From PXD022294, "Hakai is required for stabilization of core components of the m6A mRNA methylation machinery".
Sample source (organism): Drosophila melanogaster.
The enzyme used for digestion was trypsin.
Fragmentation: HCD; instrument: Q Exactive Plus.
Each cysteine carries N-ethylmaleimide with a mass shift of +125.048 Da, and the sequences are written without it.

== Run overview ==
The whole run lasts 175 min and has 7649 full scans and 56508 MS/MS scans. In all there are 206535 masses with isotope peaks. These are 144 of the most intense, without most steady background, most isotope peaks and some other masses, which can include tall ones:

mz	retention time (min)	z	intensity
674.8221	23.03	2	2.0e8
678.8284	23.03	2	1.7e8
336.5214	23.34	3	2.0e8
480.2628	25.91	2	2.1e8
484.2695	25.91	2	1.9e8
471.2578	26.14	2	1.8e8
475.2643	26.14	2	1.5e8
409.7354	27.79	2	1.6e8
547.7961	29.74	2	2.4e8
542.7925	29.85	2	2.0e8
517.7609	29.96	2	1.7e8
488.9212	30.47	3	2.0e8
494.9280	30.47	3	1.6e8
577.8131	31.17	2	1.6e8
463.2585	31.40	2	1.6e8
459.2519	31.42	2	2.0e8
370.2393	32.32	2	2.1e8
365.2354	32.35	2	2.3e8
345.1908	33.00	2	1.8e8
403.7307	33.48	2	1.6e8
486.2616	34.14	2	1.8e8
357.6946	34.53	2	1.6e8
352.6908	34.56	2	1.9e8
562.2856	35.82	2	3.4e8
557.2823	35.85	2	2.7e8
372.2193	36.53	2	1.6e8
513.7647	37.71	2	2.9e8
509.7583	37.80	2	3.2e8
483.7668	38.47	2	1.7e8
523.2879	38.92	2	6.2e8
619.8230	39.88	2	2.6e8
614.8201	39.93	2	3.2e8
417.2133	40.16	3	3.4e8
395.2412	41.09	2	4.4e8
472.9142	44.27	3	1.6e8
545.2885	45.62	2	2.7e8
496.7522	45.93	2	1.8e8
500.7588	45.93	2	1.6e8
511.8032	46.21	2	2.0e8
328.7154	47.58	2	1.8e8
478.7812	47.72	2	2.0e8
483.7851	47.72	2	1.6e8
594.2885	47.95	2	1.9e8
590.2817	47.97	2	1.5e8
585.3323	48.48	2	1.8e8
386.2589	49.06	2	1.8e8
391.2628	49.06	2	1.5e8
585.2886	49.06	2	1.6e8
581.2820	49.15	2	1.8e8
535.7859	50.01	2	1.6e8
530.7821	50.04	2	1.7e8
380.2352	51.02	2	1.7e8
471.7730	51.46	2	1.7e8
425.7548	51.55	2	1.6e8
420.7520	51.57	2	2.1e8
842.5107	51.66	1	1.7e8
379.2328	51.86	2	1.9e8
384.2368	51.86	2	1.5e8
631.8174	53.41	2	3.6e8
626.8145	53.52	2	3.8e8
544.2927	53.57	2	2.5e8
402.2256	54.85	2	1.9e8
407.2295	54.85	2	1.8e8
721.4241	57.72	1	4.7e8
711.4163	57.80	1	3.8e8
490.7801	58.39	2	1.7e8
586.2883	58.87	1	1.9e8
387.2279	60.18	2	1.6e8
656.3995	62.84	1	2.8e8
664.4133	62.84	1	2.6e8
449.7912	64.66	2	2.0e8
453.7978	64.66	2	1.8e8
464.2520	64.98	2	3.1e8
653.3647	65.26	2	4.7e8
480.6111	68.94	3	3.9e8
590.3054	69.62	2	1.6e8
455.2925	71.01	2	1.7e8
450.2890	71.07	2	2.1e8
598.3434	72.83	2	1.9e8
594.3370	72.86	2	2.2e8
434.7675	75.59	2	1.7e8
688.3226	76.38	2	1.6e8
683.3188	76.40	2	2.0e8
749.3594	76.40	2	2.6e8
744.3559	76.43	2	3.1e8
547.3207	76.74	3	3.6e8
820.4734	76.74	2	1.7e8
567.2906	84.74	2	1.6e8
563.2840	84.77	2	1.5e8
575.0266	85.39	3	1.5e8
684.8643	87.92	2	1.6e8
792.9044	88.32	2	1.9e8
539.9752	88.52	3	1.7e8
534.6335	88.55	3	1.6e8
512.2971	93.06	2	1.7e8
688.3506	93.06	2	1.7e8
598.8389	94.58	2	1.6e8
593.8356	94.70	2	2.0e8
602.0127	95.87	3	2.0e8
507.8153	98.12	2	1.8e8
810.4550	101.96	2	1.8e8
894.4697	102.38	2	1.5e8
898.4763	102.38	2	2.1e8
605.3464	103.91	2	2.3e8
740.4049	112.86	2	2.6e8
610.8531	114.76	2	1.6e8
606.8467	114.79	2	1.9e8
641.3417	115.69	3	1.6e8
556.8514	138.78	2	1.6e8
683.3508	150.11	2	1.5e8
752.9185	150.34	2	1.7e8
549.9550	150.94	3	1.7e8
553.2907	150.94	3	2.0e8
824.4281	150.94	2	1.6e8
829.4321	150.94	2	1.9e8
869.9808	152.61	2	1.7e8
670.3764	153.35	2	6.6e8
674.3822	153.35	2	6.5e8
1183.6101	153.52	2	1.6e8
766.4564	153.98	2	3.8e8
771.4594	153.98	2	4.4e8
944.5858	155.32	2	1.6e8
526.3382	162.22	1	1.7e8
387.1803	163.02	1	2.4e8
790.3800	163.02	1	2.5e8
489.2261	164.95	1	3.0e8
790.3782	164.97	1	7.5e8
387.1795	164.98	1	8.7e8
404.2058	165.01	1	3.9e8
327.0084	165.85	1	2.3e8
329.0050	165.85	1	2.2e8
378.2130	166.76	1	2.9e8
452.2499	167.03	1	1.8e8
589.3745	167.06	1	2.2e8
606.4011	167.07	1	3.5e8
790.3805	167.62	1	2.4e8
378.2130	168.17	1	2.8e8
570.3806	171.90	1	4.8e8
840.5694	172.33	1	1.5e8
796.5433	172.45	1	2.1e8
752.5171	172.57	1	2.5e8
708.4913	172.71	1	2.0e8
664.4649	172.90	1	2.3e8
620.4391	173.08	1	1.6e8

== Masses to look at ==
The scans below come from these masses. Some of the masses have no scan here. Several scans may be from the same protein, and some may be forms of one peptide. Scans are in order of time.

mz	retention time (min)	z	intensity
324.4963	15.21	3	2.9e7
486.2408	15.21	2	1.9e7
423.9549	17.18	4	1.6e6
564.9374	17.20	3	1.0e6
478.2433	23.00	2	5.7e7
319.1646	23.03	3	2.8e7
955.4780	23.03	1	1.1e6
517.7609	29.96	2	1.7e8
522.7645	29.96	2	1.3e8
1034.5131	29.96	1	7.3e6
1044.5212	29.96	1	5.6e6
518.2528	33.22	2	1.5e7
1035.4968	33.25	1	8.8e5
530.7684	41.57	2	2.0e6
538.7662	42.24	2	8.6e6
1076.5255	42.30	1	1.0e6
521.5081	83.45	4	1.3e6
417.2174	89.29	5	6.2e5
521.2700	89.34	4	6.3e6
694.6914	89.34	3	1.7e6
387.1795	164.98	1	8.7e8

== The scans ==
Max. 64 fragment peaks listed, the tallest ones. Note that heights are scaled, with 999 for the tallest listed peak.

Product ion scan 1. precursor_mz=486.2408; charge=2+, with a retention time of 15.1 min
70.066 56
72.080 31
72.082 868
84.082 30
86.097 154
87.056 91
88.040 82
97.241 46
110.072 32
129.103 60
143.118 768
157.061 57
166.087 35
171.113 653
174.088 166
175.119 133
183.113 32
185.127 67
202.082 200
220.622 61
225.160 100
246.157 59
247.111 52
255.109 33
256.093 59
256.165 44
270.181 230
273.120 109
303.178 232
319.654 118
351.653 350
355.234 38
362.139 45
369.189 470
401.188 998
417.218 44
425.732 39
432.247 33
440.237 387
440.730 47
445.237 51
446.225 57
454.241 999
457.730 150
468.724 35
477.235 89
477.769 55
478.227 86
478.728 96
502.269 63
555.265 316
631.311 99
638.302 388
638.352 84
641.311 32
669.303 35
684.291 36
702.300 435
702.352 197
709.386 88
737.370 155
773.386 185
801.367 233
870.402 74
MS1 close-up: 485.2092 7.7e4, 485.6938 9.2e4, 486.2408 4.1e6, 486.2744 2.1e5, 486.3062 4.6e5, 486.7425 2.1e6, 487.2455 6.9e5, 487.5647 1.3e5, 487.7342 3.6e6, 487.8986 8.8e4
Peaks accounted for: y1 = 175.119, y2 = 246.157, y3 = 303.178, y4 = 440.237, y4 2+ = 220.622, y5 = 555.265, y6 = 702.300, y6 2+ = 351.653, y7 = 801.367, y7 2+ = 401.188, y8 2+ = 457.730, b2 = 171.113, b3 = 270.181, b4 = 417.218, b6 = 669.303, y6-CH4SO = 638.302, y6-H2O = 684.291, y6-CH4SO 2+ = 319.654, y7-CH4SO = 737.370, y7-CH4SO 2+ = 369.189, y8-CH4SO 2+ = 425.732, a2 = 143.118, a6 = 641.311, precursor-CH4SO 2+ = 454.241, precursor-H2O 2+ = 477.235, int VM(ox) = 247.111, int VM(ox)D = 362.139, immonium V = 72.082, immonium L/I = 86.097, immonium D = 88.040, immonium H = 110.072
Leading candidate: GLVM(ox)DHGAR
Certainty: firm

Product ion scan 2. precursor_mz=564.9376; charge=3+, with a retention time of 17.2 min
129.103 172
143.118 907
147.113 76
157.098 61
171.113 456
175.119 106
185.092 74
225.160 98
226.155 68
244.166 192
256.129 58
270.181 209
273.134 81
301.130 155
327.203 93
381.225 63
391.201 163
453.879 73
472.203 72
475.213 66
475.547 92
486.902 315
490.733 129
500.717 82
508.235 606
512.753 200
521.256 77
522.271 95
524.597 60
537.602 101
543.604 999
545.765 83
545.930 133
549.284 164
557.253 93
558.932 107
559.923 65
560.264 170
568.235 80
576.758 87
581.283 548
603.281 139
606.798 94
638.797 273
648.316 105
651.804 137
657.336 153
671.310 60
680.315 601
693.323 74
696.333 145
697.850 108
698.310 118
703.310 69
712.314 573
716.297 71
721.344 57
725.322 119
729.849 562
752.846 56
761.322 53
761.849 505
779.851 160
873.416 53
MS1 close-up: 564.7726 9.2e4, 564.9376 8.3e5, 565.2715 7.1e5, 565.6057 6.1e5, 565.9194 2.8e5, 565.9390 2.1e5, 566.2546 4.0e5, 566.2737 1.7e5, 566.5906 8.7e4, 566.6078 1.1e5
Against scan 1, the neutral mass is about 721.32 Da heavier. Recurring here: scan 1's b2 and b3. Moved by the same mass, divided by the ion's charge: scan 1's y4 2+ to 581.283 (y10 2+ here), y6 2+ to 712.314 (y12 2+ here), y7 2+ to 761.849 (y13 2+ here).
Peaks accounted for: y1 = 147.113, y2 = 244.166, y3 = 391.201, y5 = 603.281, y9 2+ = 512.753, y10 2+ = 581.283, y11 2+ = 638.797, y12 2+ = 712.314, y12 3+ = 475.213, y13 2+ = 761.849, y13 3+ = 508.235, y14 3+ = 545.930, b2 = 171.113, b3 = 270.181, b10 2+ = 545.765, b12 2+ = 651.804, b13 2+ = 725.322, y1-H2O = 129.103, y2-H2O = 226.155, y3-CH4SO = 327.203, y10-CH4SO 2+ = 549.284, y11-CH4SO 2+ = 606.798, y12-CH4SO 2+ = 680.315, y12-H2O 2+ = 703.310, y13-CH4SO 2+ = 729.849, y13-H2O 2+ = 752.846, a2 = 143.118, precursor-CH4SO 3+ = 543.604, precursor-H2O 3+ = 558.932, y12 3+ isotope = 475.547
Leading candidate: GLVM(ox)DHGARHPDM(ox)PK
Certainty: firm

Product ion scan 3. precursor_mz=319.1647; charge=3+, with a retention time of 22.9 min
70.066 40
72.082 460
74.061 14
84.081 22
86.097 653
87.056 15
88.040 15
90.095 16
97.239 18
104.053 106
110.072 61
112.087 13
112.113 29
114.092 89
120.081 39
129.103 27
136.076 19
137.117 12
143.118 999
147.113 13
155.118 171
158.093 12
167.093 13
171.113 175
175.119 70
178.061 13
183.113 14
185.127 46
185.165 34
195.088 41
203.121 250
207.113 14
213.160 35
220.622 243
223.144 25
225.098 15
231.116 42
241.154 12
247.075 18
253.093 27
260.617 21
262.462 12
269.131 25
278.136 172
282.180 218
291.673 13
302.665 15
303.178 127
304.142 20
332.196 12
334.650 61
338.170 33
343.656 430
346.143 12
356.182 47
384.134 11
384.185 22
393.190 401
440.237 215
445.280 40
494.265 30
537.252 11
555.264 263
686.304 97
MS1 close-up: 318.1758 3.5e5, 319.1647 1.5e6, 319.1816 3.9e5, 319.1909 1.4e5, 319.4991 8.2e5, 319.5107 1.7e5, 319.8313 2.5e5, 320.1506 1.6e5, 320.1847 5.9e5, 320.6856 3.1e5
Compared with scan 1, this peptide measures about 15.99 Da lighter. Recurring here: that scan's b2, y1, y3, y4, y4 2+ and y5. Moved by the same mass, divided by the ion's charge: scan 1's y6 to 686.304, y6 2+ to 343.656, y7 2+ to 393.190.
Peaks accounted for: y1 = 175.119, y3 = 303.178, y4 = 440.237, y4 2+ = 220.622, y5 = 555.264, y5 2+ = 278.136, y6 = 686.304, y6 2+ = 343.656, y7 2+ = 393.190, y7 3+ = 262.462, b2 = 171.113, y1-NH3 = 158.093, y5-H2O = 537.252, y5-H2O 2+ = 269.131, y6-H2O 2+ = 334.650, y7-H2O 2+ = 384.185, a2 = 143.118, int HG-CO = 167.093, int LV-CO = 185.165, int HG = 195.088, int VM-CO = 203.121, int LV = 213.160, int DH-CO = 225.098, int VM = 231.116, int MD = 247.075, int DH = 253.093, int VMD = 346.143, int MDH = 384.134, immonium V = 72.082, immonium L/I = 86.097, immonium D = 88.040, immonium M = 104.053, immonium H = 110.072, immonium R-NH3 = 112.087
Leading candidate: GLVMDHGAR
Certainty: firm

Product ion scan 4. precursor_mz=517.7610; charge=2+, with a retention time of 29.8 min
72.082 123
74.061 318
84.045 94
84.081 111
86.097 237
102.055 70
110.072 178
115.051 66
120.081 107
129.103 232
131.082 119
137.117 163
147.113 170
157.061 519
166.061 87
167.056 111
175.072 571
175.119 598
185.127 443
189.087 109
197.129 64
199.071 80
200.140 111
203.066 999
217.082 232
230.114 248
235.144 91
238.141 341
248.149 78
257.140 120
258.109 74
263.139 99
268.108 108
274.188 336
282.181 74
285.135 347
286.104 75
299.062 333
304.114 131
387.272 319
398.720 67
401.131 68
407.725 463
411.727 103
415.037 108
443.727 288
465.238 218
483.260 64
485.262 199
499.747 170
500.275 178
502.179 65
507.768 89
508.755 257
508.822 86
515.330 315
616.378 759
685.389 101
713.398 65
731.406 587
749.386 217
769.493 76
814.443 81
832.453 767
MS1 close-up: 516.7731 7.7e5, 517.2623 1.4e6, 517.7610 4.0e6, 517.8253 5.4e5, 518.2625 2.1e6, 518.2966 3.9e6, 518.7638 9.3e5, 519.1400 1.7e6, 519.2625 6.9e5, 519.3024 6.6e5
Peaks accounted for: y1 = 175.119, y2 = 274.188, y3 = 387.272, y4 = 515.330, y5 = 616.378, y6 = 731.406, y7 = 832.453, b2 = 203.066, b3 = 304.114, y6-H2O = 713.398, y7-H2O = 814.443, y7-H2O 2+ = 407.725, y8-H2O 2+ = 465.238, b3-H2O = 286.104, b4-H2O = 401.131, b5-H2O = 502.179, a2 = 175.072, precursor-H2O 2+ = 508.755, int DT-CO = 189.087, int DT-H2O = 199.071, int DT = 217.082, int TQ = 230.114, immonium V = 72.082, immonium T = 74.061, immonium Q-NH3 = 84.045, immonium L/I = 86.097
Leading candidate: SDTDTQLVR
Certainty: firm

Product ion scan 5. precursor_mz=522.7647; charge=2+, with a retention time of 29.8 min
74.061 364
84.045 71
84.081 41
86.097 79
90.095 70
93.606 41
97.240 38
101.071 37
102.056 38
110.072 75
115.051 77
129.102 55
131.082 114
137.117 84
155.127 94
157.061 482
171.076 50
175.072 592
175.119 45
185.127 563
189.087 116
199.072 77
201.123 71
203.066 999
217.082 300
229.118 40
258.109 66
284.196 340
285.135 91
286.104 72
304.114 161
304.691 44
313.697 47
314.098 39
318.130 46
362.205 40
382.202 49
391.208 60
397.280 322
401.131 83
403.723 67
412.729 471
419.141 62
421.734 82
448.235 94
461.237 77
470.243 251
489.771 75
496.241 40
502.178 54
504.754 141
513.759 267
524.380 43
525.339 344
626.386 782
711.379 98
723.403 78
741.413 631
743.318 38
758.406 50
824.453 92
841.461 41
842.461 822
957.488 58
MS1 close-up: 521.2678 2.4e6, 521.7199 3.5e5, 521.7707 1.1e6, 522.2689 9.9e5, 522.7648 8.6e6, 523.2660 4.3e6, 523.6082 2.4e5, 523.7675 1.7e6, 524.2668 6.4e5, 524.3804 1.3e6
Against scan 4, the neutral mass is about 10.01 Da heavier. The peaks in common include that scan's b2 and b3. Shifted by that mass: scan 4's y1 to 185.127, y2 to 284.196, y3 to 397.280, y4 to 525.339, y5 to 626.386.
Peaks accounted for: y1 = 185.127, y2 = 284.196, y3 = 397.280, y4 = 525.339, y5 = 626.386, y5 2+ = 313.697, y6 = 741.413, y7 = 842.461, y7 2+ = 421.734, y8 = 957.488, b2 = 203.066, b3 = 304.114, b4 = 419.141, y5-H2O 2+ = 304.691, y6-H2O = 723.403, y6-H2O 2+ = 362.205, y7-H2O = 824.453, y7-H2O 2+ = 412.729, y8-H2O 2+ = 470.243, b3-H2O = 286.104, b4-H2O = 401.131, b5-H2O = 502.178, b7-H2O = 743.318, a2 = 175.072, precursor-H2O 2+ = 513.759, int DT-CO = 189.087, int DT-H2O = 199.072, int DT = 217.082, int TDT = 318.130, immonium T = 74.061, immonium Q-NH3 = 84.045, immonium L/I = 86.097, immonium Q = 101.071
Leading candidate: SDTDTQLVR(+10)
Certainty: firm

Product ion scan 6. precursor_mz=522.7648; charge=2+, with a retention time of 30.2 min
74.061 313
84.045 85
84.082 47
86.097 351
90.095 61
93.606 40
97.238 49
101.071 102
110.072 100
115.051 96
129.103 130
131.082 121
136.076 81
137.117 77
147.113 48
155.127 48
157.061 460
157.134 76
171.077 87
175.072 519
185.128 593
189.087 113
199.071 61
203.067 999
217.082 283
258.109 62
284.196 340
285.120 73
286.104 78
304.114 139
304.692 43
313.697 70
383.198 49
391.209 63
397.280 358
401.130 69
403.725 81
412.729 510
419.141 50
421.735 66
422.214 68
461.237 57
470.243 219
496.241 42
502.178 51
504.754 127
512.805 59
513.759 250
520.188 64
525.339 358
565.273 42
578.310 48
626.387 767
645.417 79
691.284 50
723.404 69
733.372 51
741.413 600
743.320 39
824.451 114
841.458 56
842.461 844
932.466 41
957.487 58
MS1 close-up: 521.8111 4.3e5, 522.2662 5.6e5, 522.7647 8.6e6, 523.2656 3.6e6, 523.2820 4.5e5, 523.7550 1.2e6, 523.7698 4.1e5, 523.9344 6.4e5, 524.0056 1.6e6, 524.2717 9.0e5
The same precursor as scan 5 and at about the same time. The peaks in common include scan 5's y3, y4, y5, y5 2+, y6, y7, y7 2+ and y8.
Peaks accounted for: y1 = 185.128, y2 = 284.196, y3 = 397.280, y4 = 525.339, y5 = 626.387, y5 2+ = 313.697, y6 = 741.413, y7 = 842.461, y7 2+ = 421.735, y8 = 957.487, b2 = 203.067, b3 = 304.114, b4 = 419.141, b5 = 520.188, y5-H2O 2+ = 304.692, y6-H2O = 723.404, y7-H2O = 824.451, y7-H2O 2+ = 412.729, y8-H2O 2+ = 470.243, b3-H2O = 286.104, b4-H2O = 401.130, b5-H2O = 502.178, b7-H2O = 743.320, a2 = 175.072, precursor-H2O 2+ = 513.759, int DT-CO = 189.087, int DT-H2O = 199.071, int DT = 217.082, immonium T = 74.061, immonium Q-NH3 = 84.045, immonium L/I = 86.097, immonium Q = 101.071
Leading candidate: SDTDTQLVR(+10)
Certainty: firm

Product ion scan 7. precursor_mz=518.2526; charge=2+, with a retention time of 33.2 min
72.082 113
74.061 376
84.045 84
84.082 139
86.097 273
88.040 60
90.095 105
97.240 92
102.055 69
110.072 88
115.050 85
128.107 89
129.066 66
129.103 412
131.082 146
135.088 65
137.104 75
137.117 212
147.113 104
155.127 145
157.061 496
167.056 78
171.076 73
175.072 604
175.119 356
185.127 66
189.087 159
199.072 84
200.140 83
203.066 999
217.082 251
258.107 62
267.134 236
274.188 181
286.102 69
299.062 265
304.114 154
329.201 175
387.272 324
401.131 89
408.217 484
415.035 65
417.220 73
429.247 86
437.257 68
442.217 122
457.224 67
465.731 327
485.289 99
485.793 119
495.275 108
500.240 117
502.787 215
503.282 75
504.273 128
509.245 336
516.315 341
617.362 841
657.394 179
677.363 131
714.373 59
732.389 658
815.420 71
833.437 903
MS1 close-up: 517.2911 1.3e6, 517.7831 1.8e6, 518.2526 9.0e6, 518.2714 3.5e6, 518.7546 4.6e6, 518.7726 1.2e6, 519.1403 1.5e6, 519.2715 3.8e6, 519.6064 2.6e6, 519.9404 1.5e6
Relative to scan 4, the neutral mass is about 0.98 Da heavier. Shared peaks include scan 4's b2, b3, y1, y2 and y3. Moved by the same mass: scan 4's y4 to 516.315, y5 to 617.362, y6 to 732.389, y7 to 833.437.
Peaks accounted for: y1 = 175.119, y2 = 274.188, y3 = 387.272, y4 = 516.315, y5 = 617.362, y6 = 732.389, y7 = 833.437, y7 2+ = 417.220, b2 = 203.066, b3 = 304.114, y6-H2O = 714.373, y7-H2O = 815.420, y7-H2O 2+ = 408.217, y8-H2O 2+ = 465.731, b3-H2O = 286.102, b4-H2O = 401.131, a2 = 175.072, precursor-H2O 2+ = 509.245, int DT-CO = 189.087, int DT-H2O = 199.072, int DT = 217.082, immonium V = 72.082, immonium T = 74.061, immonium L/I = 86.097, immonium D = 88.040
Leading candidate: SDTDTQ(deam)LVR
Certainty: firm

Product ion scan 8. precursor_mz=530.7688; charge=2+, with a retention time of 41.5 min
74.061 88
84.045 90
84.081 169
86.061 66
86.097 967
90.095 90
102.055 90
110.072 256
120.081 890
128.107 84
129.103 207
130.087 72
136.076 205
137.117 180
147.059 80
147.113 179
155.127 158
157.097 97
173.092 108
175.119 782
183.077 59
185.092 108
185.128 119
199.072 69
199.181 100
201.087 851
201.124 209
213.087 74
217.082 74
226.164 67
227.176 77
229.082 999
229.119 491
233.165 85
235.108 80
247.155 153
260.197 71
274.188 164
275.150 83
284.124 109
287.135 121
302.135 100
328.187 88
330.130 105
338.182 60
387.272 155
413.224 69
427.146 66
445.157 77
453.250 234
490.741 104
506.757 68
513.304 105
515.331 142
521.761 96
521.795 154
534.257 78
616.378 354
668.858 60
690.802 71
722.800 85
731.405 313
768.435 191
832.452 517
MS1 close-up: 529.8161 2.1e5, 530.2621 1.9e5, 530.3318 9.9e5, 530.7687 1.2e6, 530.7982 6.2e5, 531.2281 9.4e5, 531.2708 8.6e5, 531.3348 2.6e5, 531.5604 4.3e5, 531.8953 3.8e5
Compared with scan 4, the neutral mass is about 26.02 Da heavier. Recurring here: that scan's y1, y2, y3, y4, y5, y6 and y7. Shifted by that mass: scan 4's b2 to 229.082, b3 to 330.130.
Peaks accounted for: y1 = 175.119, y2 = 274.188, y3 = 387.272, y4 = 515.331, y5 = 616.378, y6 = 731.405, y7 = 832.452, b2 = 229.082, b3 = 330.130, b4 = 445.157, b4-H2O = 427.146, a1 = 86.061, a2 = 201.087, a3 = 302.135, precursor-H2O 2+ = 521.761, int DT-H2O = 199.072, int DT = 217.082, immonium T = 74.061, immonium Q-NH3 = 84.045, immonium L/I = 86.097
Leading candidate: (+26)-SDTDTQLVR
Certainty: fair

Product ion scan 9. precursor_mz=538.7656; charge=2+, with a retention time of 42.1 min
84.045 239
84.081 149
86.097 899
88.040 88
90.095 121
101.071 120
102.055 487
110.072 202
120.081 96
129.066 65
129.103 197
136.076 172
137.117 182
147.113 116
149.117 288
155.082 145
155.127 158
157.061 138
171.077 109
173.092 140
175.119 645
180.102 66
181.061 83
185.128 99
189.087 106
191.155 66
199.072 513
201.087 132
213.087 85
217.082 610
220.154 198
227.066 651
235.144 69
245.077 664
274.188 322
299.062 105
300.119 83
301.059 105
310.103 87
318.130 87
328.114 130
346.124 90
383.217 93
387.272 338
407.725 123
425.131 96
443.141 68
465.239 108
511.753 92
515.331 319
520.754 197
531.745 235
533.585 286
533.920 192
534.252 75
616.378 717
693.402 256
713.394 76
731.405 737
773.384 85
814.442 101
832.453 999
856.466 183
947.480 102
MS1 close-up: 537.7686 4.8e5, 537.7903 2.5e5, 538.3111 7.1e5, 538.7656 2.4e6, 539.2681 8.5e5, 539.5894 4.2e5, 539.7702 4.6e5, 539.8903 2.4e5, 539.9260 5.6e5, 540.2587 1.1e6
Against scan 4, the neutral mass is about 42.01 Da heavier. Shared peaks include that scan's y1, y2, y3, y4, y5, y6 and y7. Moved by the same mass: scan 4's b2 to 245.077, b3 to 346.124.
Peaks accounted for: y1 = 175.119, y2 = 274.188, y3 = 387.272, y4 = 515.331, y5 = 616.378, y6 = 731.405, y7 = 832.453, y8 = 947.480, b2 = 245.077, b3 = 346.124, y6-H2O = 713.394, y7-H2O = 814.442, y7-H2O 2+ = 407.725, y8-H2O 2+ = 465.239, b2-H2O = 227.066, b3-H2O = 328.114, b4-H2O = 443.141, a1 = 102.055, a2 = 217.082, a3 = 318.130, immonium Q-NH3 = 84.045, immonium L/I = 86.097, immonium D = 88.040, immonium Q = 101.071
Leading candidate: (ac)-SDTDTQLVR
Certainty: good

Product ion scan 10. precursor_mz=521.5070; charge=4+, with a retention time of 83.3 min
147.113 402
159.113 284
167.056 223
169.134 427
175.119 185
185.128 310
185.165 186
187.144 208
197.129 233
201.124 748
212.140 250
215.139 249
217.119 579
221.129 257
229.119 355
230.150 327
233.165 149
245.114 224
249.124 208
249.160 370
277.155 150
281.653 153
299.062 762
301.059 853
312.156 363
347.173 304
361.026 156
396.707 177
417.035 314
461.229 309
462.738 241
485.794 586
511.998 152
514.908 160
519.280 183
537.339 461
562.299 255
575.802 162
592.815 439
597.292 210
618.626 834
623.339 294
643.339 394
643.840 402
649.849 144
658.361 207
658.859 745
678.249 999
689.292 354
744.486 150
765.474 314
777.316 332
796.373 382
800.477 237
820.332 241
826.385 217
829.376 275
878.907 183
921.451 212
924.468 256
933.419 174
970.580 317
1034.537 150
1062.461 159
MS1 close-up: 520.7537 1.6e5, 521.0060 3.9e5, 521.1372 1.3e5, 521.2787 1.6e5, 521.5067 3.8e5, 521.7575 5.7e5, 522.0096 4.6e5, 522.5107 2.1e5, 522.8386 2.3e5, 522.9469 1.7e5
Peaks accounted for: y1 = 147.113, y5 = 689.292, y6 = 820.332, y7 = 933.419, y8 = 1062.461, y12 3+ = 514.908, y13 2+ = 829.376, y14 2+ = 878.907, y15 3+ = 618.626, b2 = 230.150, b10 2+ = 575.802, b2-H2O = 212.140, b11-H2O 2+ = 623.339
Leading candidate: TKPVDLHMVELMEM(ox)Q(deam)HK
Certainty: good

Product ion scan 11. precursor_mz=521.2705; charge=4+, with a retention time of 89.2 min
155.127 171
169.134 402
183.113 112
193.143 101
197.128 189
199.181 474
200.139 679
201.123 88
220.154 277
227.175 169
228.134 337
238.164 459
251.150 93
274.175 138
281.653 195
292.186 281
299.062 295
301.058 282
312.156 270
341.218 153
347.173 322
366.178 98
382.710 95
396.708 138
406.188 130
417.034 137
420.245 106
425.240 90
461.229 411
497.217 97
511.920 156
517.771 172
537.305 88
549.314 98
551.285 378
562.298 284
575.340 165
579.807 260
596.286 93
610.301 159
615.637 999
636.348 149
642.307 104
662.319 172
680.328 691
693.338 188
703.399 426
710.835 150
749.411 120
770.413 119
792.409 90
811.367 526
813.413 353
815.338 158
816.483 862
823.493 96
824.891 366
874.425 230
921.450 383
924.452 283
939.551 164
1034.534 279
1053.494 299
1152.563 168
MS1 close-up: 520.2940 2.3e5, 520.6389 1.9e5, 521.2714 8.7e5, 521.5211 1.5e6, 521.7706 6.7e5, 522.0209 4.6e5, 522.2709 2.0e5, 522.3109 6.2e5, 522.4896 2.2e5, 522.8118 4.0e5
Peaks accounted for: y1 = 155.127, y2 = 292.186, y3 = 420.245, y4 = 551.285, y5 = 680.328, y6 = 811.367, y6 2+ = 406.188, y7 = 924.452, y8 = 1053.494, y9 = 1152.563, y10 2+ = 642.307, y11 2+ = 710.835, y12 3+ = 511.920, y13 2+ = 824.891, y14 2+ = 874.425, y15 3+ = 615.637, b2 = 238.164, b5 = 549.314, b10 2+ = 579.807, b11 2+ = 636.348, y2-H2O = 274.175, y5-H2O = 662.319, b2-H2O = 220.154, int PV-CO = 169.134, int PV = 197.128, int LH = 251.150, int PVD = 312.156, int DLH = 366.178, int PVDL = 425.240, int DLHM = 497.217, int PVDLH = 562.298, int PVDLHM = 693.338
Leading candidate: TK(+8)PVDLHMVELMEMQHK(+8)
Certainty: firm

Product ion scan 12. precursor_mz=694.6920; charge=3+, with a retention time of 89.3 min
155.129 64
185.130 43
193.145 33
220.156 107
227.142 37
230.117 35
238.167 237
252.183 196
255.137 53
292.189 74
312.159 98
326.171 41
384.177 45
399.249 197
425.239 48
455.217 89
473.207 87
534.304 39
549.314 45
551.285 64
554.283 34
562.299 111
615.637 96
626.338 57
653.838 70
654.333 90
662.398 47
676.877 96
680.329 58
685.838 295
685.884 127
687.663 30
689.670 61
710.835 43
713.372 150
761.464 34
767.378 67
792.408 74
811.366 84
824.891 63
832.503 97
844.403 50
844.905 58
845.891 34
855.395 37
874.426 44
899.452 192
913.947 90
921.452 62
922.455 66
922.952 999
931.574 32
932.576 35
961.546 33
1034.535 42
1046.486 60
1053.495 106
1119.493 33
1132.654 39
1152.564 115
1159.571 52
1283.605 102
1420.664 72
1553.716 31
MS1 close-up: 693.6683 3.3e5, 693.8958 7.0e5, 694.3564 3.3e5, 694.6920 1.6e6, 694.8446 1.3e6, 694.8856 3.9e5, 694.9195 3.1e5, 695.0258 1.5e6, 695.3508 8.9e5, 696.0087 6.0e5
The same neutral mass as scan 11, in a different charge state and at about the same time. Recurring here: that scan's y5, y6, y8, y9, y11 2+, y13 2+, y14 2+ and y15 3+.
Peaks accounted for: y1 = 155.129, y2 = 292.189, y4 = 551.285, y5 = 680.329, y6 = 811.366, y8 = 1053.495, y9 = 1152.564, y10 = 1283.605, y11 = 1420.664, y11 2+ = 710.835, y12 2+ = 767.378, y13 2+ = 824.891, y14 2+ = 874.426, y15 2+ = 922.952, y15 3+ = 615.637, b2 = 238.167, b5 = 549.314, b6 = 662.398, y15-H2O 2+ = 913.947, b2-H2O = 220.156, int PVDL = 425.239, int PVDLH = 562.299
Leading candidate: TK(+8)PVDLHMVELMEMQHK(+8)
Certainty: firm

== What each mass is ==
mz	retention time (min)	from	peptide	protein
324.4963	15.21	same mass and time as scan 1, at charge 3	GLVM(ox)DHGAR	CCT6
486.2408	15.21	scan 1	GLVM(ox)DHGAR	CCT6
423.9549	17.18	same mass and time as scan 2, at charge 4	GLVM(ox)DHGARHPDM(ox)PK	CCT6
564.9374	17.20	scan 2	GLVM(ox)DHGARHPDM(ox)PK	CCT6
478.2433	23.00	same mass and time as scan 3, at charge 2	GLVMDHGAR	CCT6
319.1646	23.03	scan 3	GLVMDHGAR	CCT6
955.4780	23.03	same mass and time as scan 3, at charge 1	GLVMDHGAR	CCT6
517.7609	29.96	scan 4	SDTDTQLVR	CCT6
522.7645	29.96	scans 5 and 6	SDTDTQLVR(+10)	CCT6
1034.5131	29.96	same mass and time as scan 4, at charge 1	SDTDTQLVR	CCT6
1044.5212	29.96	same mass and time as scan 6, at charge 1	SDTDTQLVR(+10)	CCT6
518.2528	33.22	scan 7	SDTDTQ(deam)LVR	CCT6
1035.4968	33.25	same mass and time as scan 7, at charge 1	SDTDTQ(deam)LVR	CCT6
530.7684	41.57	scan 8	(+26)-SDTDTQLVR (uncertain)	CCT6, if the peptide is right
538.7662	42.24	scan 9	(ac)-SDTDTQLVR	CCT6
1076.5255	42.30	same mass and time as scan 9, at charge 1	(ac)-SDTDTQLVR	CCT6
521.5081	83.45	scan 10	TKPVDLHMVELMEM(ox)Q(deam)HK	CCT6
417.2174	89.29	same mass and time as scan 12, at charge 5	TK(+8)PVDLHMVELMEMQHK(+8)	CCT6
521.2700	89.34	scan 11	TK(+8)PVDLHMVELMEMQHK(+8)	CCT6
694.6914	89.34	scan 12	TK(+8)PVDLHMVELMEMQHK(+8)	CCT6
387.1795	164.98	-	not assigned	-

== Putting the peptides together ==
- Scans 1, 2, 3, 4, 5, 6, 7, 9, 10, 11 and 12: 4 peptides of Chaperonin containing TCP1 subunit 6 (CCT6, Q9VXQ5). These scans cover residues 185-225 of its 533 residues. Scan 8 may belong here too.